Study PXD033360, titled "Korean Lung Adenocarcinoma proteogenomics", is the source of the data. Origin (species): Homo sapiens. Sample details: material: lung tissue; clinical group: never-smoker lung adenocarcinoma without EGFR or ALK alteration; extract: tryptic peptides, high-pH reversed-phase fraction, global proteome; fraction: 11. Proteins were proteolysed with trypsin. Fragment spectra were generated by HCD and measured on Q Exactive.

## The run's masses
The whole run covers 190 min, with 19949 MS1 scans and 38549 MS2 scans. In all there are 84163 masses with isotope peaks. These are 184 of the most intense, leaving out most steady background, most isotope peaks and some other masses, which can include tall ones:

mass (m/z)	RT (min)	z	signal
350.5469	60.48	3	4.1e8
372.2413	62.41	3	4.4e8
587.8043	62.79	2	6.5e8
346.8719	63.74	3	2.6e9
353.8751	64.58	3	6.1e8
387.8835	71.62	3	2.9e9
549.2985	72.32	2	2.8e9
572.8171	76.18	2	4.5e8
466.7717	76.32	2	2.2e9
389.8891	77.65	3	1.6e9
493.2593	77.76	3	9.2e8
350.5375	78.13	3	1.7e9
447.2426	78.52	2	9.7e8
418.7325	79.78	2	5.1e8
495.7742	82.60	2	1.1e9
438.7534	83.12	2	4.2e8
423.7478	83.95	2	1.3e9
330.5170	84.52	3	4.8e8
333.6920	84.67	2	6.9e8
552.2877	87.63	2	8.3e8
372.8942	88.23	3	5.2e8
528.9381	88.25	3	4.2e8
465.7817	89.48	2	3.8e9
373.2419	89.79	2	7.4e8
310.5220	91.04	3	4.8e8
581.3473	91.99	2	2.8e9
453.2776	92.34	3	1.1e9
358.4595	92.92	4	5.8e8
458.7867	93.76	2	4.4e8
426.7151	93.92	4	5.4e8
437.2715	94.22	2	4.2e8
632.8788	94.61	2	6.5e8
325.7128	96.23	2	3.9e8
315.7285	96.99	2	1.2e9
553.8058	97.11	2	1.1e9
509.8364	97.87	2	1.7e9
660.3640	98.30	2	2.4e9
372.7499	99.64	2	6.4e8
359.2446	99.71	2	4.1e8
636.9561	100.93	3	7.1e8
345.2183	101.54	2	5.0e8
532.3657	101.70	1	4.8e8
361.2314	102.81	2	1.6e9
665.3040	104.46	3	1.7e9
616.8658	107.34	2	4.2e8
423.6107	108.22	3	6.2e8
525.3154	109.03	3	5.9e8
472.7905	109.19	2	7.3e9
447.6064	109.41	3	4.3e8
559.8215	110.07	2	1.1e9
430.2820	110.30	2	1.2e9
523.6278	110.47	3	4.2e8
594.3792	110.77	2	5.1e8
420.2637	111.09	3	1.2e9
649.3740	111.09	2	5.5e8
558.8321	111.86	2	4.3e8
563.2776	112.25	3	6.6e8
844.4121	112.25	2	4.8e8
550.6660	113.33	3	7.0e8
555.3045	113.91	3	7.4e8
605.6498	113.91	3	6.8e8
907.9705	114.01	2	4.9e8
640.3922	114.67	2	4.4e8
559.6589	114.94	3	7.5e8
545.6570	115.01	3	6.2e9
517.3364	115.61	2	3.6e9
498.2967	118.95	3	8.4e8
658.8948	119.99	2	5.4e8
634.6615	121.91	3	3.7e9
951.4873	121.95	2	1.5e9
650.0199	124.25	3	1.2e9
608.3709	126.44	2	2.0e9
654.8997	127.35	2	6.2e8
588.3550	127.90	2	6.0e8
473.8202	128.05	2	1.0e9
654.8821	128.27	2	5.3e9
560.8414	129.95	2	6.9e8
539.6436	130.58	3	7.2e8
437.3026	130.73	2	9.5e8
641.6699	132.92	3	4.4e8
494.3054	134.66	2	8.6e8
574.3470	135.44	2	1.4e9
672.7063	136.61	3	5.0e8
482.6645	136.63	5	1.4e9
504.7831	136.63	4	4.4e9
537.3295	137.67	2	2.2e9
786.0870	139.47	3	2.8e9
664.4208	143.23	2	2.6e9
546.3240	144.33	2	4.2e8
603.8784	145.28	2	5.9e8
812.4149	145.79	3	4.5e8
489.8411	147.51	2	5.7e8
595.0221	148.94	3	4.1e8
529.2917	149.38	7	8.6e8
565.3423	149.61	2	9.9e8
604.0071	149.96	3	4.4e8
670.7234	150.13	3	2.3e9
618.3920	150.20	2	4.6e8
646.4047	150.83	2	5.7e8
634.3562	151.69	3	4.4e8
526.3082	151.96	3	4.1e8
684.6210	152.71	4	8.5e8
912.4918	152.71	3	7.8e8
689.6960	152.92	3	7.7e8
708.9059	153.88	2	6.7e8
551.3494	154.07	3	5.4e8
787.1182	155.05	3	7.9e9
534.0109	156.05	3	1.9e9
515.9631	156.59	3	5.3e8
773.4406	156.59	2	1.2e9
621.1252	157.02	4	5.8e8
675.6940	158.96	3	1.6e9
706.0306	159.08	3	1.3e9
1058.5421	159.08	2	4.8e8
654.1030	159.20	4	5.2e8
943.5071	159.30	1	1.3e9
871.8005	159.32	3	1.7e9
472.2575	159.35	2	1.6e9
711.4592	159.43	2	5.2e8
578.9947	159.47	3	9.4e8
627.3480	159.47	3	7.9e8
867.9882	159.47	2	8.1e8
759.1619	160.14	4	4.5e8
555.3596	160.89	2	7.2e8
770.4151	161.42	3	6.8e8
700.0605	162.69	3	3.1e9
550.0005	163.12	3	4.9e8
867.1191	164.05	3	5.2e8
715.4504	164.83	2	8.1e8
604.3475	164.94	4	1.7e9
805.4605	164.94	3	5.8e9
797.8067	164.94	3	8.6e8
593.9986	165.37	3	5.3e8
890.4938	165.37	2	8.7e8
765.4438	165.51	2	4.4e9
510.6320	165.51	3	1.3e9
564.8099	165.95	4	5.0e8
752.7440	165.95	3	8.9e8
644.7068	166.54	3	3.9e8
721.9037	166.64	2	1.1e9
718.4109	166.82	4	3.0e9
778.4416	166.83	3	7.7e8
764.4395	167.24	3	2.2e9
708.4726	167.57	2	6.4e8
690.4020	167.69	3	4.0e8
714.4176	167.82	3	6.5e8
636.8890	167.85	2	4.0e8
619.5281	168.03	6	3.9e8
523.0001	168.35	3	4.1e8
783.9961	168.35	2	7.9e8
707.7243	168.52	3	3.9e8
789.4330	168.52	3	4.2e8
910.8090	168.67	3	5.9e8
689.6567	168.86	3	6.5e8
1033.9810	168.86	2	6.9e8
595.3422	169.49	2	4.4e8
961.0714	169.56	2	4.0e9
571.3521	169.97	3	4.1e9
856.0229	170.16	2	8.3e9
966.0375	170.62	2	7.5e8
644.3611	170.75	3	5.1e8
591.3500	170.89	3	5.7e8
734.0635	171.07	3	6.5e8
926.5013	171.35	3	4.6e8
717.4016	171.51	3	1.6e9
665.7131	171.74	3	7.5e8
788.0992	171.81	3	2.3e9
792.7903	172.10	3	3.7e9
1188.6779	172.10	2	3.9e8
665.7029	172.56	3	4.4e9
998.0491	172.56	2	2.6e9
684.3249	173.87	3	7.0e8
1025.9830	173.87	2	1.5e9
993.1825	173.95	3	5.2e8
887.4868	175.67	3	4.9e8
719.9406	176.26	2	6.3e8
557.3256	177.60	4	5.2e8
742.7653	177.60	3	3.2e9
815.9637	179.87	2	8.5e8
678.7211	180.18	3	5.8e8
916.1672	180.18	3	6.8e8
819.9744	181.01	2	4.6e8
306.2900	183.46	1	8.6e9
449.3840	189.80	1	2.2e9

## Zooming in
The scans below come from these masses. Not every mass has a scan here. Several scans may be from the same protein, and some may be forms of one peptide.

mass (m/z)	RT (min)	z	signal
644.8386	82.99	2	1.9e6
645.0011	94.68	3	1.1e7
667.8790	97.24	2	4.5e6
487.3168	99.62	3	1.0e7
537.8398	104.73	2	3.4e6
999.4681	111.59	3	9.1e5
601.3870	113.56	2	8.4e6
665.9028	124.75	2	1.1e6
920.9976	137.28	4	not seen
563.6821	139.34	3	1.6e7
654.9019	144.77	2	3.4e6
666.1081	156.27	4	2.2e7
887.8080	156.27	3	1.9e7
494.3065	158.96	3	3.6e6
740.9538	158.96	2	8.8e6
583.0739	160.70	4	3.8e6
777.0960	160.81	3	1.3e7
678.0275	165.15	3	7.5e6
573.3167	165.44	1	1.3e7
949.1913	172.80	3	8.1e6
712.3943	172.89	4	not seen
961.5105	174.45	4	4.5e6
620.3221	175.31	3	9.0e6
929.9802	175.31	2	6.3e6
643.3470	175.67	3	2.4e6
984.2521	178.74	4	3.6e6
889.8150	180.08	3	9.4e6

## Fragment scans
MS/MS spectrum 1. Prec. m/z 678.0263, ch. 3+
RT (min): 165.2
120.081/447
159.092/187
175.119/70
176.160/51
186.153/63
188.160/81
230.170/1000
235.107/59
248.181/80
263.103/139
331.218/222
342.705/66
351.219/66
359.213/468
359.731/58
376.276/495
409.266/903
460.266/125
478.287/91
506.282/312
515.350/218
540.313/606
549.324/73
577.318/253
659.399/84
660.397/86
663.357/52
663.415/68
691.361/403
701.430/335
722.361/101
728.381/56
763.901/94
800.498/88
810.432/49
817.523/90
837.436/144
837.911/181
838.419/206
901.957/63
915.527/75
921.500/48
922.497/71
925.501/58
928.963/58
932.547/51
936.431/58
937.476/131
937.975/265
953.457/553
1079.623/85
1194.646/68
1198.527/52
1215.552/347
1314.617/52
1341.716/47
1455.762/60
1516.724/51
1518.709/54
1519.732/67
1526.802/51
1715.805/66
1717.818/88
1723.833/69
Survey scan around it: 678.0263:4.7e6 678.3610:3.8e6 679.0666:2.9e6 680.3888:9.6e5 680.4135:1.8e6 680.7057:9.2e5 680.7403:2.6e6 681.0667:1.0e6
Shortlist: {"[+229.1629]-EFANFDFDVWRK[+229.1629]": "high"}
From: Microtubule-actin cross-linking factor 1, isoforms 1/2/3/4/5 (MACF1, Q9UPN3)
Peak identities:
230.170,tag ion
409.266,y4++
540.313,y6++
953.457,b6+
376.276,y1+
359.213,b1+
120.081,Imm-F
691.361,b4+
1215.552,b8+
701.430,y3-NH3+
506.282,b2+
577.318,b3+
331.218,a1+
515.350,y2-NH3+
159.092,Imm-W
837.436,y11++
263.103,int. FD
763.901,y10++
478.287,a2+
817.523,y4+
800.498,y4-NH3+
1079.623,y6+
915.527,y5-NH3+
549.324,a3+
1194.646,y7+
351.219,y3-NH3++
1455.762,y9+
235.107,int. FD-CO
359.731,y3++
936.431,b6-NH3+
728.381,y9++
1198.527,b8-NH3+
1314.617,b9+
1526.802,y10+
932.547,y5+
1341.716,y8+

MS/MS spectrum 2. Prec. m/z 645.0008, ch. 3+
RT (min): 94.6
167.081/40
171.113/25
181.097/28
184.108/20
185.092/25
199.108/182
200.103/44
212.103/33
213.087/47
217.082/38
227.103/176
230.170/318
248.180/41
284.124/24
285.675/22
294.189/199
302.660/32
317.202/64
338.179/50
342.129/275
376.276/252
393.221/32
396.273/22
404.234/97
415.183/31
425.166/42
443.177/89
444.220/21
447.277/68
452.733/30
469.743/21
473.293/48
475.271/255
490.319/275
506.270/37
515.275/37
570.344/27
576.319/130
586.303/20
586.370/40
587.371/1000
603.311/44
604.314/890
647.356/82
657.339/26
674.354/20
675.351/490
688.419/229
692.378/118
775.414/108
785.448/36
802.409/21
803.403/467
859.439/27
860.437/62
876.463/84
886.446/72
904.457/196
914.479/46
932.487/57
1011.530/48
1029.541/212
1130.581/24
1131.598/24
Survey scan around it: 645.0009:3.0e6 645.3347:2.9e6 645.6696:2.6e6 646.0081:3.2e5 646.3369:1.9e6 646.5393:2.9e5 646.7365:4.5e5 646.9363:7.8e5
Shortlist: {"[+229.1629]-SSAEAQTPEDTPNK[+229.1629]": "high"}
From: Trans-Golgi network integral membrane protein 2 (TGOLN2, O43493)
Peak identities:
587.371,y3+
604.314,b4+
675.351,b5+
803.403,b6+
230.170,tag ion
490.319,y2+
342.129,int. PED
475.271,b3+
376.276,y1+
688.419,y4+
1029.541,y7+
294.189,y3++
904.457,b7+
199.108,int. TP
227.103,int. PE
576.319,a4+
775.414,a6+
404.234,b2+
443.177,int. TPED
876.463,a7+
647.356,a5+
886.446,b7-H2O+
447.277,a3+
317.202,b1+
932.487,y6+
1011.530,y7-H2O+
473.293,y2-NH3+
914.479,y6-H2O+
200.103,int. AQ
217.082,int. DT
515.275,y7++
506.270,y7-H2O++
212.103,int. PN
393.221,y5-H2O++
181.097,int. TP-H2O
570.344,y3-NH3+
657.339,b5-H2O+
171.113,int. TP-CO
1130.581,y8+
285.675,y3-NH3++
184.108,int. PN-CO
586.303,b4-H2O+

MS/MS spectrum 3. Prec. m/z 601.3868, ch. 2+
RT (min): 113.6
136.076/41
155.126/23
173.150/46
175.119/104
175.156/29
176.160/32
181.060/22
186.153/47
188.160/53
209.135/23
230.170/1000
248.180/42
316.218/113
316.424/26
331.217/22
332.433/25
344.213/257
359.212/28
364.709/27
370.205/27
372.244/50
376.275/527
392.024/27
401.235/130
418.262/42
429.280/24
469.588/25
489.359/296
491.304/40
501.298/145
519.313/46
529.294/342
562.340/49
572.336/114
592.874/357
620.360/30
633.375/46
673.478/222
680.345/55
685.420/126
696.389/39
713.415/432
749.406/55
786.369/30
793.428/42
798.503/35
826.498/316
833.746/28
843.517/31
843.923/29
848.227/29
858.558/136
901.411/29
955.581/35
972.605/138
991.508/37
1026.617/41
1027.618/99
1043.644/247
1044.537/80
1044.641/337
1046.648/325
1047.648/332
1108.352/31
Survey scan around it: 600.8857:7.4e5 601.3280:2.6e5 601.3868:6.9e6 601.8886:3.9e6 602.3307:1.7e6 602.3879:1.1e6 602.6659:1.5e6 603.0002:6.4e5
Shortlist: {"[+229.1629]-NGQALLK[+229.1629]": "very low"}
From: Microtubule-actin cross-linking factor 1, isoforms 1/2/3/4/5 (MACF1, Q9UPN3), if the peptide is right
Peak identities:
230.170,tag ion
376.275,y1+
713.415,b5+
592.874,p-NH3++
529.294,b3+
826.498,b6+
489.359,y2+
344.213,b1+
673.478,y4+
501.298,a3+
858.558,y6+
401.235,b2+
685.420,a5+
316.218,a1+
696.389,b5-NH3+
798.503,a6+

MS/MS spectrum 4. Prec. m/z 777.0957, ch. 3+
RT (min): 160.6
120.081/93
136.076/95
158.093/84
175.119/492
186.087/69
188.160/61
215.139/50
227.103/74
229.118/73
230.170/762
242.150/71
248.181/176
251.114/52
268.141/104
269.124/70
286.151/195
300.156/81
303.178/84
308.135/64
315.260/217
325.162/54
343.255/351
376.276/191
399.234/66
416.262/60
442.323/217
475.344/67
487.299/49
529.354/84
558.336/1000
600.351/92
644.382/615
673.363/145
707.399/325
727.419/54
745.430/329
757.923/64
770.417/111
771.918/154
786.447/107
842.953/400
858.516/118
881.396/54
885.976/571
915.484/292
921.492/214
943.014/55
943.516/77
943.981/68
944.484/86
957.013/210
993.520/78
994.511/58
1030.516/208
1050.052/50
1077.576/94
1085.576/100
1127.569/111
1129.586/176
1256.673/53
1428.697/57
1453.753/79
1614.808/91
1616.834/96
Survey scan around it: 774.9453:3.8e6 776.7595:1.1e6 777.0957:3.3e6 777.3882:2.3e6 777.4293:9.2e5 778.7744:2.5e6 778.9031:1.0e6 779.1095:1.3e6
Shortlist: {"[+229.1629]-LVSDTIGQRVDEIDAAIQR at M+1": "high"}
From: Microtubule-actin cross-linking factor 1, isoforms 1/2/3/4/5 (MACF1, Q9UPN3)
Peak identities:
558.336,y5+
230.170,tag ion
644.382,b4+
885.976,b14++
175.119,y1+
842.953,y15++
343.255,b1+
745.430,b5+
707.399,b11++
915.484,y8+
315.260,a1+
442.323,b2+
921.492,b15++
957.013,b16++
1030.516,y9+
286.151,y2-NH3+
1129.586,y10+
771.918,b12++
673.363,y6+
858.516,b6+
786.447,y7+
1077.576,b18++
600.351,b9++
944.484,y17++ isotope
529.354,b3+
303.178,y2+
158.093,y1-NH3+
300.156,int. IDA
993.520,y18++
229.118,int. ID
242.150,int. IQ
186.087,int. GQ
943.981,y17++
399.234,y3-NH3+
416.262,y3+
727.419,b5-H2O+
215.139,int. TI
487.299,y4+

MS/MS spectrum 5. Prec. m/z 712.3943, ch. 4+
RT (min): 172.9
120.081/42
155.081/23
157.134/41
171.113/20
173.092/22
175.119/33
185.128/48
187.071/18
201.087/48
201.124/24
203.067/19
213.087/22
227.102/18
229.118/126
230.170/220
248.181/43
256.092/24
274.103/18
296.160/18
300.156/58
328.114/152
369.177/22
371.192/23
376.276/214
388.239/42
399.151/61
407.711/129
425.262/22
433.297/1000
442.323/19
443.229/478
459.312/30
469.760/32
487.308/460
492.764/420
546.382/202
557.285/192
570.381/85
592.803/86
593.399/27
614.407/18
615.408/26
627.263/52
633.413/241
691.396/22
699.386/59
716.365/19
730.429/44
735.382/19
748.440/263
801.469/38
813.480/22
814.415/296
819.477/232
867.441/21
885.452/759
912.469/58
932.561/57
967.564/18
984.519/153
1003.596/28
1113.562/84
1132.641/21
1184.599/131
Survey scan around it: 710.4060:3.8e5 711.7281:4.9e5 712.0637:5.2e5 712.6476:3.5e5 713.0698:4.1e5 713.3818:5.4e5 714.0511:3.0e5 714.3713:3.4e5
Shortlist: {"[+229.1629]-LVQWGPGLVALQEAEIPEHFGAVR at M+1": "very low", "[+229.1629]-GYGYGQGAGTLSTDK[+229.1629]GESLGIK[+229.1629]": "very low"}
The fragments do not clearly separate these candidates.
From: Echinoderm microtubule-associated protein-like 3 (EML3, Q32P44), if the peptide is right
Peak identities, assuming the first:
230.170,tag ion
570.381,b3+
912.469,y8+
120.081,Imm-F
175.119,y1+
813.480,b5+
442.323,b2+
967.564,b7+

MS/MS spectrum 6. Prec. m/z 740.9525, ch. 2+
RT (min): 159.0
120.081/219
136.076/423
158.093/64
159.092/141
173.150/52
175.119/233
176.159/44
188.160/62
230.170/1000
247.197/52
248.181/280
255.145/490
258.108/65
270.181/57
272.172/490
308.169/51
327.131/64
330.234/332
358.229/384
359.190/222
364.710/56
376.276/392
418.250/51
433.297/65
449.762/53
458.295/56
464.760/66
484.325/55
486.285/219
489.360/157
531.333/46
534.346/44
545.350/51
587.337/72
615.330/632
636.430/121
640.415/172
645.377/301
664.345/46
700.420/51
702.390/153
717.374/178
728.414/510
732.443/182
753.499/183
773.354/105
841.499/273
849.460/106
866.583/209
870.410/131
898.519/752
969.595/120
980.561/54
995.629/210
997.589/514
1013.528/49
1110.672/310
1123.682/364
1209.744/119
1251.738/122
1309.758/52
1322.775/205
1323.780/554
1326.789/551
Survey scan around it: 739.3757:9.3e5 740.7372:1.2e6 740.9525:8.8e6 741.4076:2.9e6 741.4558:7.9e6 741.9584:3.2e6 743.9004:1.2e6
Shortlist: {"[+229.1629]-QQEILGVLVPR": "high"}
From: Telomere length regulation protein TEL2 homolog (TELO2, Q9Y4R8)
Peak identities:
230.170,tag ion
898.519,b6+
615.330,b3+
997.589,b7+
728.414,b4+
272.172,y2+
255.145,y2-NH3+
358.229,b1+
1123.682,y10+
330.234,a1+
1110.672,b8+
841.499,b5+
175.119,y1+
486.285,b2+
995.629,y9+
866.583,y8+
753.499,y7+
732.443,p-NH3++
640.415,y6+
969.595,a7+
1209.744,b9+
587.337,a3+
258.108,int. QE
158.093,y1-NH3+
270.181,int. LGV
458.295,a2+
484.325,y4+
980.561,b7-NH3+
700.420,a4+

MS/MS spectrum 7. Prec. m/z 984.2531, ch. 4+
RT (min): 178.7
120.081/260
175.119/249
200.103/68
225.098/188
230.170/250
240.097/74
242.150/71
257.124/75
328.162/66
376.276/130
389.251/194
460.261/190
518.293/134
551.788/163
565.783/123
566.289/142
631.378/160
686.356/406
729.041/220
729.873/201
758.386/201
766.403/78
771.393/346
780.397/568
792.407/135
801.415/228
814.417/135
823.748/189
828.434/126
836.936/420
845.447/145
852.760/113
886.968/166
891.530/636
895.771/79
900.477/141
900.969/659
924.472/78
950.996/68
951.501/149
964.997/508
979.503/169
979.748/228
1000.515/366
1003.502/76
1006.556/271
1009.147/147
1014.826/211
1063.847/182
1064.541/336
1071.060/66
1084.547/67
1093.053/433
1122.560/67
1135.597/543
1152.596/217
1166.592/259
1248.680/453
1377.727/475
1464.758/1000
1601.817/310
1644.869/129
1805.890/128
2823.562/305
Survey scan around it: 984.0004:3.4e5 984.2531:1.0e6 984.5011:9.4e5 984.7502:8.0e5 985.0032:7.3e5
Shortlist: {"[+229.1629]-TEEREQQLQSTLQQAQGFHSEIEDFLLELTR at M+1": "high"}
From: Microtubule-actin cross-linking factor 1, isoforms 1/2/3/4/5 (MACF1, Q9UPN3)
Peak identities:
1464.758,y12+
900.969,b13++
891.530,y7+
780.397,b11++
1135.597,y9+
964.997,b14++
1377.727,y11+
1248.680,y10+
1093.053,b17++
836.936,b12++
686.356,b9++
1000.515,b15++
771.393,b11-H2O++
1064.541,b16++
1601.817,y13+
1006.556,y8+
120.081,Imm-F
1166.592,b18++
230.170,tag ion
175.119,y1+
801.415,y13++
979.748,p-NH3++++
1014.826,b24+++
729.873,b10++
389.251,y3+
460.261,b2+
823.748,b19+++
225.098,int. HS
1063.847,b25+++
979.503,p-H2O++++
631.378,y5+
566.289,b7++ isotope
792.407,y13-H2O++
518.293,y4+
565.783,b7++
852.760,b20+++
895.771,b21+++
257.124,int. QQ
242.150,int. QL
200.103,int. QA
1122.560,y19-NH3++
1084.547,b17-NH3++
328.162,int. QQA

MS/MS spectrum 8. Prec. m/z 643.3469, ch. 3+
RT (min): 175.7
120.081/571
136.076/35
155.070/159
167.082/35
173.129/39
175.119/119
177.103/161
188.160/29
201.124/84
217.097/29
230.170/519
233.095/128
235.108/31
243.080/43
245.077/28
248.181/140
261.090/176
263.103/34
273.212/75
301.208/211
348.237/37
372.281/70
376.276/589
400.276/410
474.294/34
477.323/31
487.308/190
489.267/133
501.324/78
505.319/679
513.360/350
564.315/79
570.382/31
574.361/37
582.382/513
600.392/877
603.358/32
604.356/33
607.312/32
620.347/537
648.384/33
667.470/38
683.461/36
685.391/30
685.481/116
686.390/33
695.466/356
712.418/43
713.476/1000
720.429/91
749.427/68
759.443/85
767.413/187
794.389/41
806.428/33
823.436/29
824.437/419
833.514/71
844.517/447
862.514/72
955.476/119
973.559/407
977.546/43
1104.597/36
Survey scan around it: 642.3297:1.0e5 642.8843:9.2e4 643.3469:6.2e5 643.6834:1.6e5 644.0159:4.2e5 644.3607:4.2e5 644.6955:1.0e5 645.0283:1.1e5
Shortlist: {"[+229.1629]-AVISLMEMGFDEK[+229.1629]": "high"}
From: Ubiquitin-associated domain-containing protein 1 (UBAC1, Q9BSL1)
Peak identities:
713.476,b5+
600.392,b4+
505.319,y2+
376.276,y1+
120.081,Imm-F
620.347,y3+
230.170,tag ion
582.382,b4-H2O+
844.517,b6+
824.437,y5+
400.276,b2+
973.559,b7+
695.466,b5-H2O+
513.360,b3+
301.208,b1+
487.308,y2-H2O+
767.413,y4+
261.090,int. ME
233.095,int. ME-CO
955.476,y6+
685.481,a5+
201.124,int. IS
273.212,a1+
372.281,a2+
243.080,int. ME-H2O
173.129,int. IS-CO
1104.597,b8+
263.103,int. FD
806.428,y5-H2O+
235.108,int. FD-CO
245.077,int. DE

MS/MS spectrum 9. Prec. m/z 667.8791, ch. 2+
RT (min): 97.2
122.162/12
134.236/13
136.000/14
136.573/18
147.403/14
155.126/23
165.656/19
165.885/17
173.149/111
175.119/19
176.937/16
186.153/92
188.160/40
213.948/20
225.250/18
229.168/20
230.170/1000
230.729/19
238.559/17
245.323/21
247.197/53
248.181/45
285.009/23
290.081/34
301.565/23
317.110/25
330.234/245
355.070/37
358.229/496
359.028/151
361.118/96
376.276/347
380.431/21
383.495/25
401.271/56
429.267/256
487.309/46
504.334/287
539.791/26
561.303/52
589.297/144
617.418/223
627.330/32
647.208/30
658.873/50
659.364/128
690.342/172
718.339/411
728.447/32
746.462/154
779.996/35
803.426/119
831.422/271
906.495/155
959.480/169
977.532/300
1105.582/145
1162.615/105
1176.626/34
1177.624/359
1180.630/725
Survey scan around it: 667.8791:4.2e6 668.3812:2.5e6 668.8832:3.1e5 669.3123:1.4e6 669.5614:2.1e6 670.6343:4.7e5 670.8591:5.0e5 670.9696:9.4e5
Shortlist: {"[+229.1629]-QAC[+57.0215]EIQK[+229.1629]": "high"}
From: Cx9C motif-containing protein 4 (CMC4, P56277)
Peak identities:
230.170,tag ion
358.229,b1+
718.339,b4+
376.276,y1+
977.532,y6+
504.334,y2+
831.422,b5+
429.267,b2+
330.234,a1+
617.418,y3+
690.342,a4+
959.480,b6+
906.495,y5+
746.462,y4+
589.297,b3+
659.364,p-NH3++
803.426,a5+
361.118,int. AC[+57.0215]E
401.271,a2+
561.303,a3+
658.873,p-H2O++
487.309,y2-NH3+
290.081,int. C[+57.0215]E
728.447,y4-H2O+

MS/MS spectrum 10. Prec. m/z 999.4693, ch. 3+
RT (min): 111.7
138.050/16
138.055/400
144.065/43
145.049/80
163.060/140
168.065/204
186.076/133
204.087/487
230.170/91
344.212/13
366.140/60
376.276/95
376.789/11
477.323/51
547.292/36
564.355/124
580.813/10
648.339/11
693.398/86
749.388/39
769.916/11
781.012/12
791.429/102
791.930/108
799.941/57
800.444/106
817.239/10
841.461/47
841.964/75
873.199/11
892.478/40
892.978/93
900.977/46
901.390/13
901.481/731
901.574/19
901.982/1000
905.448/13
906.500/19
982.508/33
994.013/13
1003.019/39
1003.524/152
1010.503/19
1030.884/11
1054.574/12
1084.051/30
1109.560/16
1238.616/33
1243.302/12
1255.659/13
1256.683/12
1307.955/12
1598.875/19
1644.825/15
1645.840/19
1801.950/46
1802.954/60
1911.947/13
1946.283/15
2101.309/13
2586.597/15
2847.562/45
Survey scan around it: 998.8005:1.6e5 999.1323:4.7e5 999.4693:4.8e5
Shortlist: unidentified

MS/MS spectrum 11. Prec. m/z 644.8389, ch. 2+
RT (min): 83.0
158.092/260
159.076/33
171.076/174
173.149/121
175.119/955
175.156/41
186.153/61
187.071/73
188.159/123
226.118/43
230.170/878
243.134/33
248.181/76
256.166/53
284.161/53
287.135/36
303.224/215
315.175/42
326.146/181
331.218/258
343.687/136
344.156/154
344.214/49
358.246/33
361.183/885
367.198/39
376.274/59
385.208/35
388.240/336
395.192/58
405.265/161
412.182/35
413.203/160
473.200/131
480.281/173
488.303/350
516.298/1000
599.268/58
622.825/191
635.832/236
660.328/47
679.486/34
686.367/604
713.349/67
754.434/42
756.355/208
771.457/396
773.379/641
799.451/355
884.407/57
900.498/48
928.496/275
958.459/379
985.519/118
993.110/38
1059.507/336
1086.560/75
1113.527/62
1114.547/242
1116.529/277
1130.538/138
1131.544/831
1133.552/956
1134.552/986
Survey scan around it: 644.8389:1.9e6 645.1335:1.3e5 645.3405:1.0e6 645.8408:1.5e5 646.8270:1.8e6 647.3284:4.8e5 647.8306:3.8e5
Shortlist: {"[+229.1629]-TGQP[+15.9949]GLEGER": "fairly high"}
From: Collagen alpha-3(V) chain (COL5A3, P25940)
Peak identities:
516.298,b3+
175.119,y1+
361.183,y3+
230.170,tag ion
773.379,y7+
686.367,b5+
771.457,a6+
958.459,y9+
799.451,b6+
488.303,a3+
388.240,b2+
928.496,b7+
158.092,y1-NH3+
331.218,b1+
635.832,p-H2O++
303.224,a1+
756.355,y7-NH3+
171.076,int. P[+15.9949]G
413.203,int. P[+15.9949]GLE
344.156,y3-NH3+
473.200,y4-NH3+
985.519,b8+
187.071,int. EG
599.268,int. P[+15.9949]GLEGE
884.407,y8-NH3+
284.161,int. P[+15.9949]GL
900.498,a7+
660.328,y6+
287.135,y2-NH3+
159.076,int. EG-CO
243.134,int. LE

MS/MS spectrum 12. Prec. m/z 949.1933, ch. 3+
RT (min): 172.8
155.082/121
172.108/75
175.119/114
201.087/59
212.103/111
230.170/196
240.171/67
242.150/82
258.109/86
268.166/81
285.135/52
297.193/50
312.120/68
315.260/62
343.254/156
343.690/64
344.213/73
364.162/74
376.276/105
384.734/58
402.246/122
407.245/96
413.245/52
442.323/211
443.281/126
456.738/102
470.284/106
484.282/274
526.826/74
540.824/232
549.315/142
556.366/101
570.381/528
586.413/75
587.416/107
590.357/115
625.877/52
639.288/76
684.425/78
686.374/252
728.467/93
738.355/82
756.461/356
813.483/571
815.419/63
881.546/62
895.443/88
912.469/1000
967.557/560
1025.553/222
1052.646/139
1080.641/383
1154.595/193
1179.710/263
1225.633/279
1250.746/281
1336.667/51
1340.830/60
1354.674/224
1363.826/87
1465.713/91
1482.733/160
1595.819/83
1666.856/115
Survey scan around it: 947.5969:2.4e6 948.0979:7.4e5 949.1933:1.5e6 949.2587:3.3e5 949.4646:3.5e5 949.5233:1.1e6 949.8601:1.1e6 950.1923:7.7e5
Shortlist: {"[+229.1629]-LVQWGPGLVALQEAEIPEHFGAVR": "high"}
From: Echinoderm microtubule-associated protein-like 3 (EML3, Q32P44)
Peak identities:
912.469,y8+
813.483,b5+
967.557,b7+
570.381,b3+
1080.641,b8+
756.461,b4+
1250.746,b10+
1225.633,y11+
1179.710,b9+
686.374,y6+
1354.674,y12+
1025.553,y9+
442.323,b2+
230.170,tag ion
1154.595,y10+
1482.733,y13+
343.254,b1+
549.315,y5+
1052.646,a8+
402.246,y4+
155.082,int. GP
1666.856,y15+
175.119,y1+
212.103,int. GPG
456.738,y8++
728.467,a4+
1465.713,y13-NH3+
895.443,y8-NH3+
1363.826,b11+
258.109,int. QE
1595.819,y14+
242.150,int. LQ
268.166,int. PGL
639.288,int. PEHFGA
364.162,int. PEH
343.690,y6++
815.419,y7+
315.260,a1+
201.087,int. EA
285.135,int. HF
1336.667,y12-H2O+

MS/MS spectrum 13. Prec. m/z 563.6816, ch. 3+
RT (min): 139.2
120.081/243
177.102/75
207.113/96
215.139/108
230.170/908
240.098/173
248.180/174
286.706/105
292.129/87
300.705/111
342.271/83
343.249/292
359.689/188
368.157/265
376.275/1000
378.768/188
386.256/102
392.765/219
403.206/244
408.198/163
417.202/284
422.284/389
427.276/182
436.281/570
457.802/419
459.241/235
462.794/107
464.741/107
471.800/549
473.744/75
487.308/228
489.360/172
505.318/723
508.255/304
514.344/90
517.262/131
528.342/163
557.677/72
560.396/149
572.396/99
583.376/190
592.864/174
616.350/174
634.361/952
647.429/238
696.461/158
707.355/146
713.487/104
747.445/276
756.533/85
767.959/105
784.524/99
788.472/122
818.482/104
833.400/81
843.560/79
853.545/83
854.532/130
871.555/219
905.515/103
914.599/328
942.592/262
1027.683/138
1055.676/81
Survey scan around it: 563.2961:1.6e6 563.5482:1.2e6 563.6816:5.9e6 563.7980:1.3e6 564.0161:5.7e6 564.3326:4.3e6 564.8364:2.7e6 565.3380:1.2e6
Shortlist: {"[+229.1629]-RLTLASALEEK[+229.1629]": "high"}
From: Microtubule-actin cross-linking factor 1, isoforms 1/2/3/4/5 (MACF1, Q9UPN3)
Peak identities:
376.275,y1+
634.361,y3+
230.170,tag ion
505.318,y2+
436.281,b6++
471.800,b7++
914.599,a7+
747.445,y4+
942.592,b7+
487.308,y2-H2O+
871.555,b6+
392.765,b5++
583.376,b3-NH3+
427.276,b6-H2O++
592.864,b9++
616.350,y3-H2O+
528.342,b8++
696.461,b4-NH3+
1027.683,a8+
854.532,b6-NH3+
300.705,b3++
215.139,int. LT
462.794,b7-H2O++
818.482,y5+
713.487,b4+
905.515,y6+
784.524,b5+
756.533,a5+
853.545,b6-H2O+
1055.676,b8+
843.560,a6+
557.677,p-H2O+++

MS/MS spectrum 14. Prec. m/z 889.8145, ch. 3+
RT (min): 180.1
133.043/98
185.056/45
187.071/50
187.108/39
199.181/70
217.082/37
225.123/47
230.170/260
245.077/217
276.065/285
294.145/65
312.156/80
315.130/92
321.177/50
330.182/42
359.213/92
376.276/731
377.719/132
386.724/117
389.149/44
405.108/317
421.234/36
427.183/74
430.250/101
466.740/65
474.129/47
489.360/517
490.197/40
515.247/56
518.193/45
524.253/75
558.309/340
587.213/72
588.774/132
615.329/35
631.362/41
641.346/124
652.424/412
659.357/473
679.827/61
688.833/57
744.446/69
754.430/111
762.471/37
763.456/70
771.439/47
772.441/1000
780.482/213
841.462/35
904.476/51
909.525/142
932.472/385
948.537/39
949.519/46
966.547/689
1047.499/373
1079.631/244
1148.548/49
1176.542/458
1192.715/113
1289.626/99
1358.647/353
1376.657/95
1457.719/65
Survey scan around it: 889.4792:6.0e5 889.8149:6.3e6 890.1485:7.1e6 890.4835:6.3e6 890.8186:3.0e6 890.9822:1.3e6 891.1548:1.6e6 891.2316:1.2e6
Shortlist: {"[+229.1629]-EAQTLC[+57.0215]DELSVLIGEQYLK[+229.1629]": "high"}
From: Microtubule-actin cross-linking factor 1, isoforms 1/2/3/4/5 (MACF1, Q9UPN3)
Peak identities:
772.441,b5+
376.276,y1+
966.547,y6+
489.360,y2+
659.357,b4+
1176.542,b8+
652.424,y3+
932.472,b6+
1047.499,b7+
1358.647,b10-H2O+
558.309,b3+
405.108,int. C[+57.0215]DE
276.065,int. C[+57.0215]D
230.170,tag ion
1079.631,y7+
245.077,int. DE
780.482,y4+
909.525,y5+
641.346,b4-H2O+
1192.715,y8+
754.430,b5-H2O+
430.250,b2+
1289.626,b9+
133.043,Imm-C(cam)
1376.657,b10+
359.213,b1+
315.130,int. GEQ
763.456,y4-NH3+
744.446,a5+
1457.719,b11-H2O+
904.476,a6+
187.071,int. GE
1148.548,a8+
949.519,y6-NH3+
518.193,int. LC[+57.0215]DE
389.149,int. LC[+57.0215]D
631.362,a4+
490.197,int. TLC[+57.0215]D
948.537,y6-H2O+
187.108,int. SV
217.082,int. DE-CO
762.471,y4-H2O+

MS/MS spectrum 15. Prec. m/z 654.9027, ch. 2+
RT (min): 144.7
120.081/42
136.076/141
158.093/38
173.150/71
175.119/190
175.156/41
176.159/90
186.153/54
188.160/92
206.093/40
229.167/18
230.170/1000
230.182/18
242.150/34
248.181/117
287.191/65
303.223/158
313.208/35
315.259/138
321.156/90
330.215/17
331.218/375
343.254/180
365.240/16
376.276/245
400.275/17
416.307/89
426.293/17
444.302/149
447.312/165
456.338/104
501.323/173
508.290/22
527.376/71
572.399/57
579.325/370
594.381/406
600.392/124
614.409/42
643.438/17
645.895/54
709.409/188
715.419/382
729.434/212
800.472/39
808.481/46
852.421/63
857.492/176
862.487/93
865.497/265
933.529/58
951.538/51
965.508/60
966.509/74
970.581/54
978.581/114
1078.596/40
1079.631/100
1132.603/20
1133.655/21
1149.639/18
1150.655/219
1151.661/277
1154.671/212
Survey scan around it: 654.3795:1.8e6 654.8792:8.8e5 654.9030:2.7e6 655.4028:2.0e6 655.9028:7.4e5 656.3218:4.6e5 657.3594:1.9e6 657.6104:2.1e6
Shortlist: {"[+229.1629]-TIGVDFAK[+229.1629]": "high"}
From: RNA-binding protein 5 (RBM5, P52756)
Peak identities:
230.170,tag ion
594.381,y3+
715.419,b5+
331.218,b1+
865.497,y6+
376.276,y1+
709.409,y4+
501.323,b3+
447.312,y2+
303.223,a1+
444.302,b2+
600.392,b4+
978.581,y7+
862.487,b6+
416.307,a2+
933.529,b7+
572.399,a4+
645.895,p-H2O++
808.481,y5+
120.081,Imm-F
426.293,b2-H2O+
Probable second peptide in the scan: [+229.1629]-LLASDAGLYR, 2+, precursor 654.38. Ions: y1+ 175.119, b2+ 456.338, y4+ 508.290, b3+ 527.376, y5+ 579.325, b4+ 614.409, b5+ 729.434, b6+ 800.472, y8+ 852.421, b7+ 857.492, y9+ 965.508, b8+ 970.581

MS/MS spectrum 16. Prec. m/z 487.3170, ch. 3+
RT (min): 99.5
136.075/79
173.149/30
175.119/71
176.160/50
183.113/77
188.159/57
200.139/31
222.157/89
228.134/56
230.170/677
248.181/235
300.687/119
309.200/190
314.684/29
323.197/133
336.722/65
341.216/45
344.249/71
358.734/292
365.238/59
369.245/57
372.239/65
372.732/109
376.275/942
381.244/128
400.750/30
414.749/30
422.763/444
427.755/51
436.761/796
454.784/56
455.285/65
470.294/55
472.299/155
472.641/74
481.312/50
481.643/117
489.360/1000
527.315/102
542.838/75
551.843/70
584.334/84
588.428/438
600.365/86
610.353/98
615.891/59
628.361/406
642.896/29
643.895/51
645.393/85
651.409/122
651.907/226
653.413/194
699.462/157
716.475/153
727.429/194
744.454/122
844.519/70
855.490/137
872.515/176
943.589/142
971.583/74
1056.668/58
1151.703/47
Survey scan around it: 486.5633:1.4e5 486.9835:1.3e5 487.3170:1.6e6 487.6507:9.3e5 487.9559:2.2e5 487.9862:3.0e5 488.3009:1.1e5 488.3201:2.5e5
Shortlist: {"[+229.1629]-RTGTVQVLK[+229.1629]": "high"}
From: Microtubule-actin cross-linking factor 1, isoforms 1/2/3/4/5 (MACF1, Q9UPN3)
Peak identities:
489.360,y2+
376.275,y1+
436.761,b6++
230.170,tag ion
588.428,y3+
628.361,b4-NH3+
727.429,b5-NH3+
872.515,b6+
699.462,y4-NH3+
943.589,a7+
855.490,b6-NH3+
323.197,b4++
744.454,b5+
481.643,p-NH3+++
372.732,b5++
527.315,b3-NH3+
645.393,b4+
542.838,b8++
971.583,b7+
844.519,a6+
1056.668,y8-H2O+
228.134,int. VQ
470.294,b2-NH3+
427.755,b6-H2O++
481.312,p-H2O+++
341.216,int. QVL
200.139,int. VQ-CO
314.684,b4-NH3++

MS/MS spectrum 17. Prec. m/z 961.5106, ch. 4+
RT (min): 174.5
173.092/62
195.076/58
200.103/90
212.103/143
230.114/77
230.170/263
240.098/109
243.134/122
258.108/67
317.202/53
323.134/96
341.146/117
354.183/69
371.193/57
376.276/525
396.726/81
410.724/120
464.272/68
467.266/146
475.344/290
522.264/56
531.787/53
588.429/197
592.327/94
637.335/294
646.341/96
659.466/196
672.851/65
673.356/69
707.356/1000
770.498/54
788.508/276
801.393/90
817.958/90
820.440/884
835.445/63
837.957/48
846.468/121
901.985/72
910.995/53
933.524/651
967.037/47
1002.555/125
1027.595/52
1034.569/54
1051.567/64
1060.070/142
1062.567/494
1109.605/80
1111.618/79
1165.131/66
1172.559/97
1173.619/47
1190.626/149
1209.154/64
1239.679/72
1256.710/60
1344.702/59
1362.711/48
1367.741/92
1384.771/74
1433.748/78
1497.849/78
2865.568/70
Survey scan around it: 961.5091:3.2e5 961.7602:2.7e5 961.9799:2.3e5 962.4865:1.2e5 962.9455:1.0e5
Shortlist: {"[+229.1629]-SFQDILEQTAAQVDALQGHLQQM[+15.9949]EQEALVK[+229.1629]": "fairly high"}
From: Microtubule-actin cross-linking factor 1, isoforms 1/2/3/4/5 (MACF1, Q9UPN3)
Peak identities:
707.356,b4+
820.440,b5+
933.524,b6+
376.276,y1+
1062.567,b7+
475.344,y2+
788.508,y5+
230.170,tag ion
588.429,y3+
659.466,y4+
1190.626,b8+
212.103,int. QT-H2O
243.134,int. LE
240.098,int. EQ-H2O
592.327,b3+
200.103,int. AQ
1433.748,b11+
1497.849,y11-CH4SO+
230.114,int. QT
1384.771,y10-CH4SO+
464.272,b2+
258.108,int. EQ
173.092,int. TA
1256.710,y9-CH4SO+
1344.702,b10-H2O+
371.193,int. LEQ
770.498,y5-H2O+
1034.569,a7+
317.202,b1+
1027.595,y7-H2O+
1362.711,b10+

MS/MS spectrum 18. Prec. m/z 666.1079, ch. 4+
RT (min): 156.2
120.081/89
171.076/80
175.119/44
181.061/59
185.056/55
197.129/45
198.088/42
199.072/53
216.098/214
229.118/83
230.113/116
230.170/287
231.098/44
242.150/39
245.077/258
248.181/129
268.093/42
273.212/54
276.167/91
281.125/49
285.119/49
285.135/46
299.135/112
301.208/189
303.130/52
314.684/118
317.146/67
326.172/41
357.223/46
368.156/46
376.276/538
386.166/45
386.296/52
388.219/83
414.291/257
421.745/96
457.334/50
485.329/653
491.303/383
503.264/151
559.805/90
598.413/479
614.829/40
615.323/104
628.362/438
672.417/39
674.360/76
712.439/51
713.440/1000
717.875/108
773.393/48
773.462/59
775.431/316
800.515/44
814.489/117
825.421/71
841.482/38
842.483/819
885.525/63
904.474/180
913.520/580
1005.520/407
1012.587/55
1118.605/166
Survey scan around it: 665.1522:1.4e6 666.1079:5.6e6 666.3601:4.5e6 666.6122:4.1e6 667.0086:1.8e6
Shortlist: {"[+229.1629]-ALALDEAVSQSTQITEFHDK[+229.1629]": "high"}
From: Microtubule-actin cross-linking factor 1, isoforms 1/2/3/4/5 (MACF1, Q9UPN3)
Peak identities:
713.440,b5+
842.483,b6+
485.329,b3+
913.520,b7+
376.276,y1+
598.413,b4+
628.362,y3+
1005.520,y6+
491.303,y2+
775.431,y4+
230.170,tag ion
245.077,int. DE
414.291,b2+
216.098,int. SQ
301.208,b1+
904.474,y5+
1118.605,y7+
503.264,y6++
314.684,y3++
814.489,a6+
230.113,int. TQ
299.135,int. QST-H2O
717.875,y10++
615.323,y8-NH3++
559.805,y7++
120.081,Imm-F
388.219,y4++
229.118,int. LD
674.360,y9++
825.421,y12++
317.146,int. QST
885.525,a7+
1012.587,b8+
273.212,a1+
303.130,int. SQS
386.296,a2+
457.334,a3+
285.119,int. SQS-H2O
773.393,y11-NH3++
285.135,int. FH
231.098,int. TE
198.088,int. SQ-H2O
614.829,y8-H2O++
242.150,int. QI

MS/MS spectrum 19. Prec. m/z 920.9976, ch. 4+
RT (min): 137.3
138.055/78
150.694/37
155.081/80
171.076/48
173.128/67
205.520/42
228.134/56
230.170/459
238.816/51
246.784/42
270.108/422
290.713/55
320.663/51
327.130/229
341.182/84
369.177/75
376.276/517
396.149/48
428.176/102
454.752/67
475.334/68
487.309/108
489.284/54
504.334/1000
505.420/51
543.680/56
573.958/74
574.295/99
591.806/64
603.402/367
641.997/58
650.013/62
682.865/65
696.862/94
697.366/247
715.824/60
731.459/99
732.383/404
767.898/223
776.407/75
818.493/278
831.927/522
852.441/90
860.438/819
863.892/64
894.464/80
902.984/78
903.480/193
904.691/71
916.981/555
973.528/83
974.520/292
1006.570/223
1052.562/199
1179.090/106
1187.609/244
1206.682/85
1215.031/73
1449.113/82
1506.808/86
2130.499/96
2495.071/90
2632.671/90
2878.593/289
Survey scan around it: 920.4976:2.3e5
Shortlist: {"[+229.1629]-RQQHEQLNEAAQGILTGPGDVSLSTSQVQK[+229.1629] at M+3": "high"}
From: Microtubule-actin cross-linking factor 1, isoforms 1/2/3/4/5 (MACF1, Q9UPN3)
Peak identities:
504.334,y2+
860.438,b13++
916.981,b14++
831.927,b12++
376.276,y1+
230.170,tag ion
270.108,int. PGD
732.383,b10++
603.402,y3+
818.493,y5+
697.366,b9++ isotope
327.130,int. GPGD
1006.570,y7+
767.898,b11++
1052.562,b17++
487.309,y2-NH3+
574.295,b13+++ isotope
731.459,y4+
696.862,b9++
1206.682,y9+
973.528,b15++
155.081,int. GP
369.177,int. PGDV
573.958,b13+++
454.752,b5++
228.134,int. LN

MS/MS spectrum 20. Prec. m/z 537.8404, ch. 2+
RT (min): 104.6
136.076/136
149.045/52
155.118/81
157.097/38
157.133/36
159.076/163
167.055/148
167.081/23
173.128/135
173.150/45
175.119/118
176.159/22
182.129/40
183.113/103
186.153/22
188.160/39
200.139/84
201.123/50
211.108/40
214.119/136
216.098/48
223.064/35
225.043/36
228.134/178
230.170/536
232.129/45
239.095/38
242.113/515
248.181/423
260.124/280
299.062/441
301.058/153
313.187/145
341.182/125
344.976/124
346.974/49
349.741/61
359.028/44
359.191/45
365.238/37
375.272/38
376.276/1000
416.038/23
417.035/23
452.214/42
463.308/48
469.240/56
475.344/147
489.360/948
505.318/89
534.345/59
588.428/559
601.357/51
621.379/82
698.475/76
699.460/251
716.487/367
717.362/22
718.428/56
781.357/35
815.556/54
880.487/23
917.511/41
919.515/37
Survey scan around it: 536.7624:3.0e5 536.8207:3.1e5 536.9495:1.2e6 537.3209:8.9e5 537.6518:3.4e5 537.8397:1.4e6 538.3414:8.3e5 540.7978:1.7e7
Relative to scan 16, the neutral mass is about 385.26 Da lighter. The peaks in common include that scan's y1+, y2+ and y3+. Shifted by that mass: that scan's b4+ to 260.124 (b3+ here), b5+ to 359.191 (b4+ here).
Shortlist: {"TGTVQVLK[+229.1629]": "high"}
From: Microtubule-actin cross-linking factor 1, isoforms 1/2/3/4/5 (MACF1, Q9UPN3)
Peak identities:
376.276,y1+
489.360,y2+
588.428,y3+
230.170,tag ion
242.113,b3-H2O+
716.487,y4+
260.124,b3+
699.460,y4-NH3+
228.134,int. VQ
159.076,b2+
173.128,int. TV-CO
341.182,b4-H2O+
183.113,int. TV-H2O
200.139,int. VQ-CO
698.475,y4-H2O+
469.240,b5-H2O+
815.556,y5+
201.123,int. TV
232.129,a3+
359.191,b4+

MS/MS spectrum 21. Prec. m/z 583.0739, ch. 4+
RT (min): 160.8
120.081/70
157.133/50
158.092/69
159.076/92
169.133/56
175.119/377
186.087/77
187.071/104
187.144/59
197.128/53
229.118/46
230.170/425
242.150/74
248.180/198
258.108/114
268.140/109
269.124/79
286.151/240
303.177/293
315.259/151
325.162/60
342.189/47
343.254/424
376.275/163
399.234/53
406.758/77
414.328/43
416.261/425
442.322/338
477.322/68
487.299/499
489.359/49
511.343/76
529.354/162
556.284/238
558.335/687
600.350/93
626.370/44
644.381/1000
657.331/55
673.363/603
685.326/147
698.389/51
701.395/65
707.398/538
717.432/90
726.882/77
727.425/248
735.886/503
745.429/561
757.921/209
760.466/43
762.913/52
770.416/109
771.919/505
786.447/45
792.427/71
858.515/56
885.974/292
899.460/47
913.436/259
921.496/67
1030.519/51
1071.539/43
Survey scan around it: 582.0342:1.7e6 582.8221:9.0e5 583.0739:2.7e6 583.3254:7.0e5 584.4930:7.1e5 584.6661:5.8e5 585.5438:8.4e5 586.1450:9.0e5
Shortlist: {"[+229.1629]-LVSDTIGQRVDEIDAAIQR at M+1": "high"}
From: Microtubule-actin cross-linking factor 1, isoforms 1/2/3/4/5 (MACF1, Q9UPN3)
Peak identities:
644.381,b4+
558.335,y5+
673.363,y6+
745.429,b5+
707.398,b11++
771.919,b12++
735.886,y13++
487.299,y4+
230.170,tag ion
416.261,y3+
343.254,b1+
175.119,y1+
442.322,b2+
303.177,y2+
885.974,b14++
727.425,b5-H2O+
286.151,y2-NH3+
529.354,b3+
315.259,a1+
258.108,int. DAA
187.071,int. DA
600.350,b9++
159.076,int. DA-CO
717.432,a5+
186.087,int. GQ
726.882,y13-H2O++
511.343,b3-H2O+
242.150,int. IQ
792.427,y14++
158.092,y1-NH3+
921.496,b15++
858.515,b6+
399.234,y3-NH3+
762.913,b12-H2O++
1030.519,y9+
698.389,b11-H2O++
342.189,int. GQR
229.118,int. ID
786.447,y7+
626.370,b4-H2O+
414.328,a2+

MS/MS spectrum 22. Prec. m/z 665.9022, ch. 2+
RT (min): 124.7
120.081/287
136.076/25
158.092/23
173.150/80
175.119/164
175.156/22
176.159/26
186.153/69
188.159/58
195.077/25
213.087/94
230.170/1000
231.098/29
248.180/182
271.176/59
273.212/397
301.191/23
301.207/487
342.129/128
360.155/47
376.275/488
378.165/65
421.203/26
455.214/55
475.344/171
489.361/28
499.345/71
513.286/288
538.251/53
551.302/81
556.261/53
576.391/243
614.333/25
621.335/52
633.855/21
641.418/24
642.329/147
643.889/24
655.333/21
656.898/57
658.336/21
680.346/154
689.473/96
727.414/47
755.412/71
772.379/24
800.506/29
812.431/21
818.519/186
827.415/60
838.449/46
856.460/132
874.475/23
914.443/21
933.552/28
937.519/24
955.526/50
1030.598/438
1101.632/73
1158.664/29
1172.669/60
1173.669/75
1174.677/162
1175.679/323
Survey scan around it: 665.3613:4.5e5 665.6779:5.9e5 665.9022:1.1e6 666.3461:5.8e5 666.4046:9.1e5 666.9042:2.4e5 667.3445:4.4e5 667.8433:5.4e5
Shortlist: {"[+229.1629]-APDELTVK[+229.1629]": "high"}
From: Heat shock protein beta-1 (HSPB1, P04792)
Peak identities:
230.170,tag ion
376.275,y1+
301.207,b1+
1030.598,y7+
273.212,a1+
513.286,b3+
576.391,y3+
818.519,y5+
475.344,y2+
642.329,b4+
856.460,b6+
342.129,int. PDE
689.473,y4+
213.087,int. PD
755.412,b5+
656.898,p-H2O++
455.214,int. PDEL
556.261,int. PDELT
955.526,b7+
727.414,a5+
838.449,b6-H2O+
800.506,y5-H2O+
933.552,y6+
614.333,a4+
937.519,b7-H2O+
655.333,int. PDELTV

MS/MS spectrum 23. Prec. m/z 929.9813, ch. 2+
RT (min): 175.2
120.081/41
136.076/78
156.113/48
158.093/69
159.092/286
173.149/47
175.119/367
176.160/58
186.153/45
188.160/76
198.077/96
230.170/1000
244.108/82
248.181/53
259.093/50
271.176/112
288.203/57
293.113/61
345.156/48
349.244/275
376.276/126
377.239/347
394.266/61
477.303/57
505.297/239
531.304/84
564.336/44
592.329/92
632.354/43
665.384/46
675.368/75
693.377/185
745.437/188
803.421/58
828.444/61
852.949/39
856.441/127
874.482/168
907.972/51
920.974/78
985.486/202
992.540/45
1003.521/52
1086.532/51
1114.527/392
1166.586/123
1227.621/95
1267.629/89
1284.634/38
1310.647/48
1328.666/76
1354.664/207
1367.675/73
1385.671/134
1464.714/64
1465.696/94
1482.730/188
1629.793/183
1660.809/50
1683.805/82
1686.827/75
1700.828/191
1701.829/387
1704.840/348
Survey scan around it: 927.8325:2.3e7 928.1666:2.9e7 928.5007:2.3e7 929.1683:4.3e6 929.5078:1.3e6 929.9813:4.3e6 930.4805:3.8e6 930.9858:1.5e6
Shortlist: {"[+229.1629]-FQSTYEELTGWLR": "high"}
From: Microtubule-actin cross-linking factor 1, isoforms 1/2/3/4/5 (MACF1, Q9UPN3)
Peak identities:
230.170,tag ion
1114.527,b7+
175.119,y1+
377.239,b1+
159.092,Imm-W
349.244,a1+
505.297,b2+
1354.664,y11+
985.486,b6+
745.437,y6+
1482.730,y12+
693.377,b4+
874.482,y7+
1385.671,b10+
856.441,b5+
1166.586,y9+
271.176,y2-NH3+
1227.621,b8+
1465.696,y12-NH3+
592.329,b3+
1267.629,y10+
531.304,y4+
244.108,int. GW
920.974,p-H2O++
136.076,Imm-Y
1328.666,b9+
675.368,b4-H2O+
1367.675,b10-H2O+
158.093,y1-NH3+
1464.714,y12-H2O+
293.113,int. YE
828.444,a5+
288.203,y2+
477.303,a2+
1003.521,y8+
1086.532,a7+
259.093,int. EE
345.156,int. TGW
1310.647,b9-H2O+
665.384,a4+
564.336,a3+
632.354,y5+
120.081,Imm-F

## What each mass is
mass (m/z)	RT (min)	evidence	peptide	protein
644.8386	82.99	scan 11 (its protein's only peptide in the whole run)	[+229.1629]-TGQP[+15.9949]GLEGER	COL5A3 (rests on one peptide)
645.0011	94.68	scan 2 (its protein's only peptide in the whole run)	[+229.1629]-SSAEAQTPEDTPNK[+229.1629]	TGOLN2 (rests on one peptide)
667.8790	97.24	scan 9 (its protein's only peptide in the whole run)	[+229.1629]-QAC[+57.0215]EIQK[+229.1629]	CMC4 (rests on one peptide)
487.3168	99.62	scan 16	[+229.1629]-RTGTVQVLK[+229.1629]	MACF1
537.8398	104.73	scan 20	TGTVQVLK[+229.1629]	MACF1
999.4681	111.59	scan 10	not assigned	-
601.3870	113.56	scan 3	[+229.1629]-NGQALLK[+229.1629] (only a guess)	MACF1, if the peptide is right
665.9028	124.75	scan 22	[+229.1629]-APDELTVK[+229.1629]	HSPB1
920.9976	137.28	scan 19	[+229.1629]-RQQHEQLNEAAQGILTGPGDVSLSTSQVQK[+229.1629] at M+3	MACF1
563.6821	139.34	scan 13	[+229.1629]-RLTLASALEEK[+229.1629]	MACF1
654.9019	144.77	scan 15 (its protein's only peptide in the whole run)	[+229.1629]-TIGVDFAK[+229.1629]	RBM5 (rests on one peptide)
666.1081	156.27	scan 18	[+229.1629]-ALALDEAVSQSTQITEFHDK[+229.1629]	MACF1
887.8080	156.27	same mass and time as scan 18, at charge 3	[+229.1629]-ALALDEAVSQSTQITEFHDK[+229.1629]	MACF1
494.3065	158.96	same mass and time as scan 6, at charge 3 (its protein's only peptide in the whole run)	[+229.1629]-QQEILGVLVPR	TELO2 (rests on one peptide)
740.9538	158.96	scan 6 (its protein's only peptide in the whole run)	[+229.1629]-QQEILGVLVPR	TELO2 (rests on one peptide)
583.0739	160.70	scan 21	[+229.1629]-LVSDTIGQRVDEIDAAIQR at M+1	MACF1
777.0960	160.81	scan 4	[+229.1629]-LVSDTIGQRVDEIDAAIQR at M+1	MACF1
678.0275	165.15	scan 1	[+229.1629]-EFANFDFDVWRK[+229.1629]	MACF1
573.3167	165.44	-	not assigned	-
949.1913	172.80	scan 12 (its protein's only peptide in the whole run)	[+229.1629]-LVQWGPGLVALQEAEIPEHFGAVR	EML3 (rests on one peptide)
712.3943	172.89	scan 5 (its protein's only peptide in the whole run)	[+229.1629]-LVQWGPGLVALQEAEIPEHFGAVR at M+1 (only a guess)	EML3, if the peptide is right (rests on one peptide)
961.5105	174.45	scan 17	[+229.1629]-SFQDILEQTAAQVDALQGHLQQM[+15.9949]EQEALVK[+229.1629]	MACF1
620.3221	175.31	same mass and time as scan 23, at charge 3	[+229.1629]-FQSTYEELTGWLR	MACF1
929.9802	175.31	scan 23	[+229.1629]-FQSTYEELTGWLR	MACF1
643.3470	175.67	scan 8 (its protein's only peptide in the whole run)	[+229.1629]-AVISLMEMGFDEK[+229.1629]	UBAC1 (rests on one peptide)
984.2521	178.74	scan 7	[+229.1629]-TEEREQQLQSTLQQAQGFHSEIEDFLLELTR at M+1	MACF1
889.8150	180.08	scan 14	[+229.1629]-EAQTLC[+57.0215]DELSVLIGEQYLK[+229.1629]	MACF1

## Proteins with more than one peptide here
- Scans 1, 4, 7, 13, 14, 16, 17, 18, 19, 20, 21 and 23: 11 peptides of Microtubule-actin cross-linking factor 1, isoforms 1/2/3/4/5 (MACF1, Q9UPN3). These scans cover residues 2706-2716, 3581-3610, 4631-4660, 4747-4765, 5567-5579, 5654-5672, 5880-5899, 6320-6350, 6714-6722 and 7022-7033 of its 7388 residues. Scan 3 may belong here too.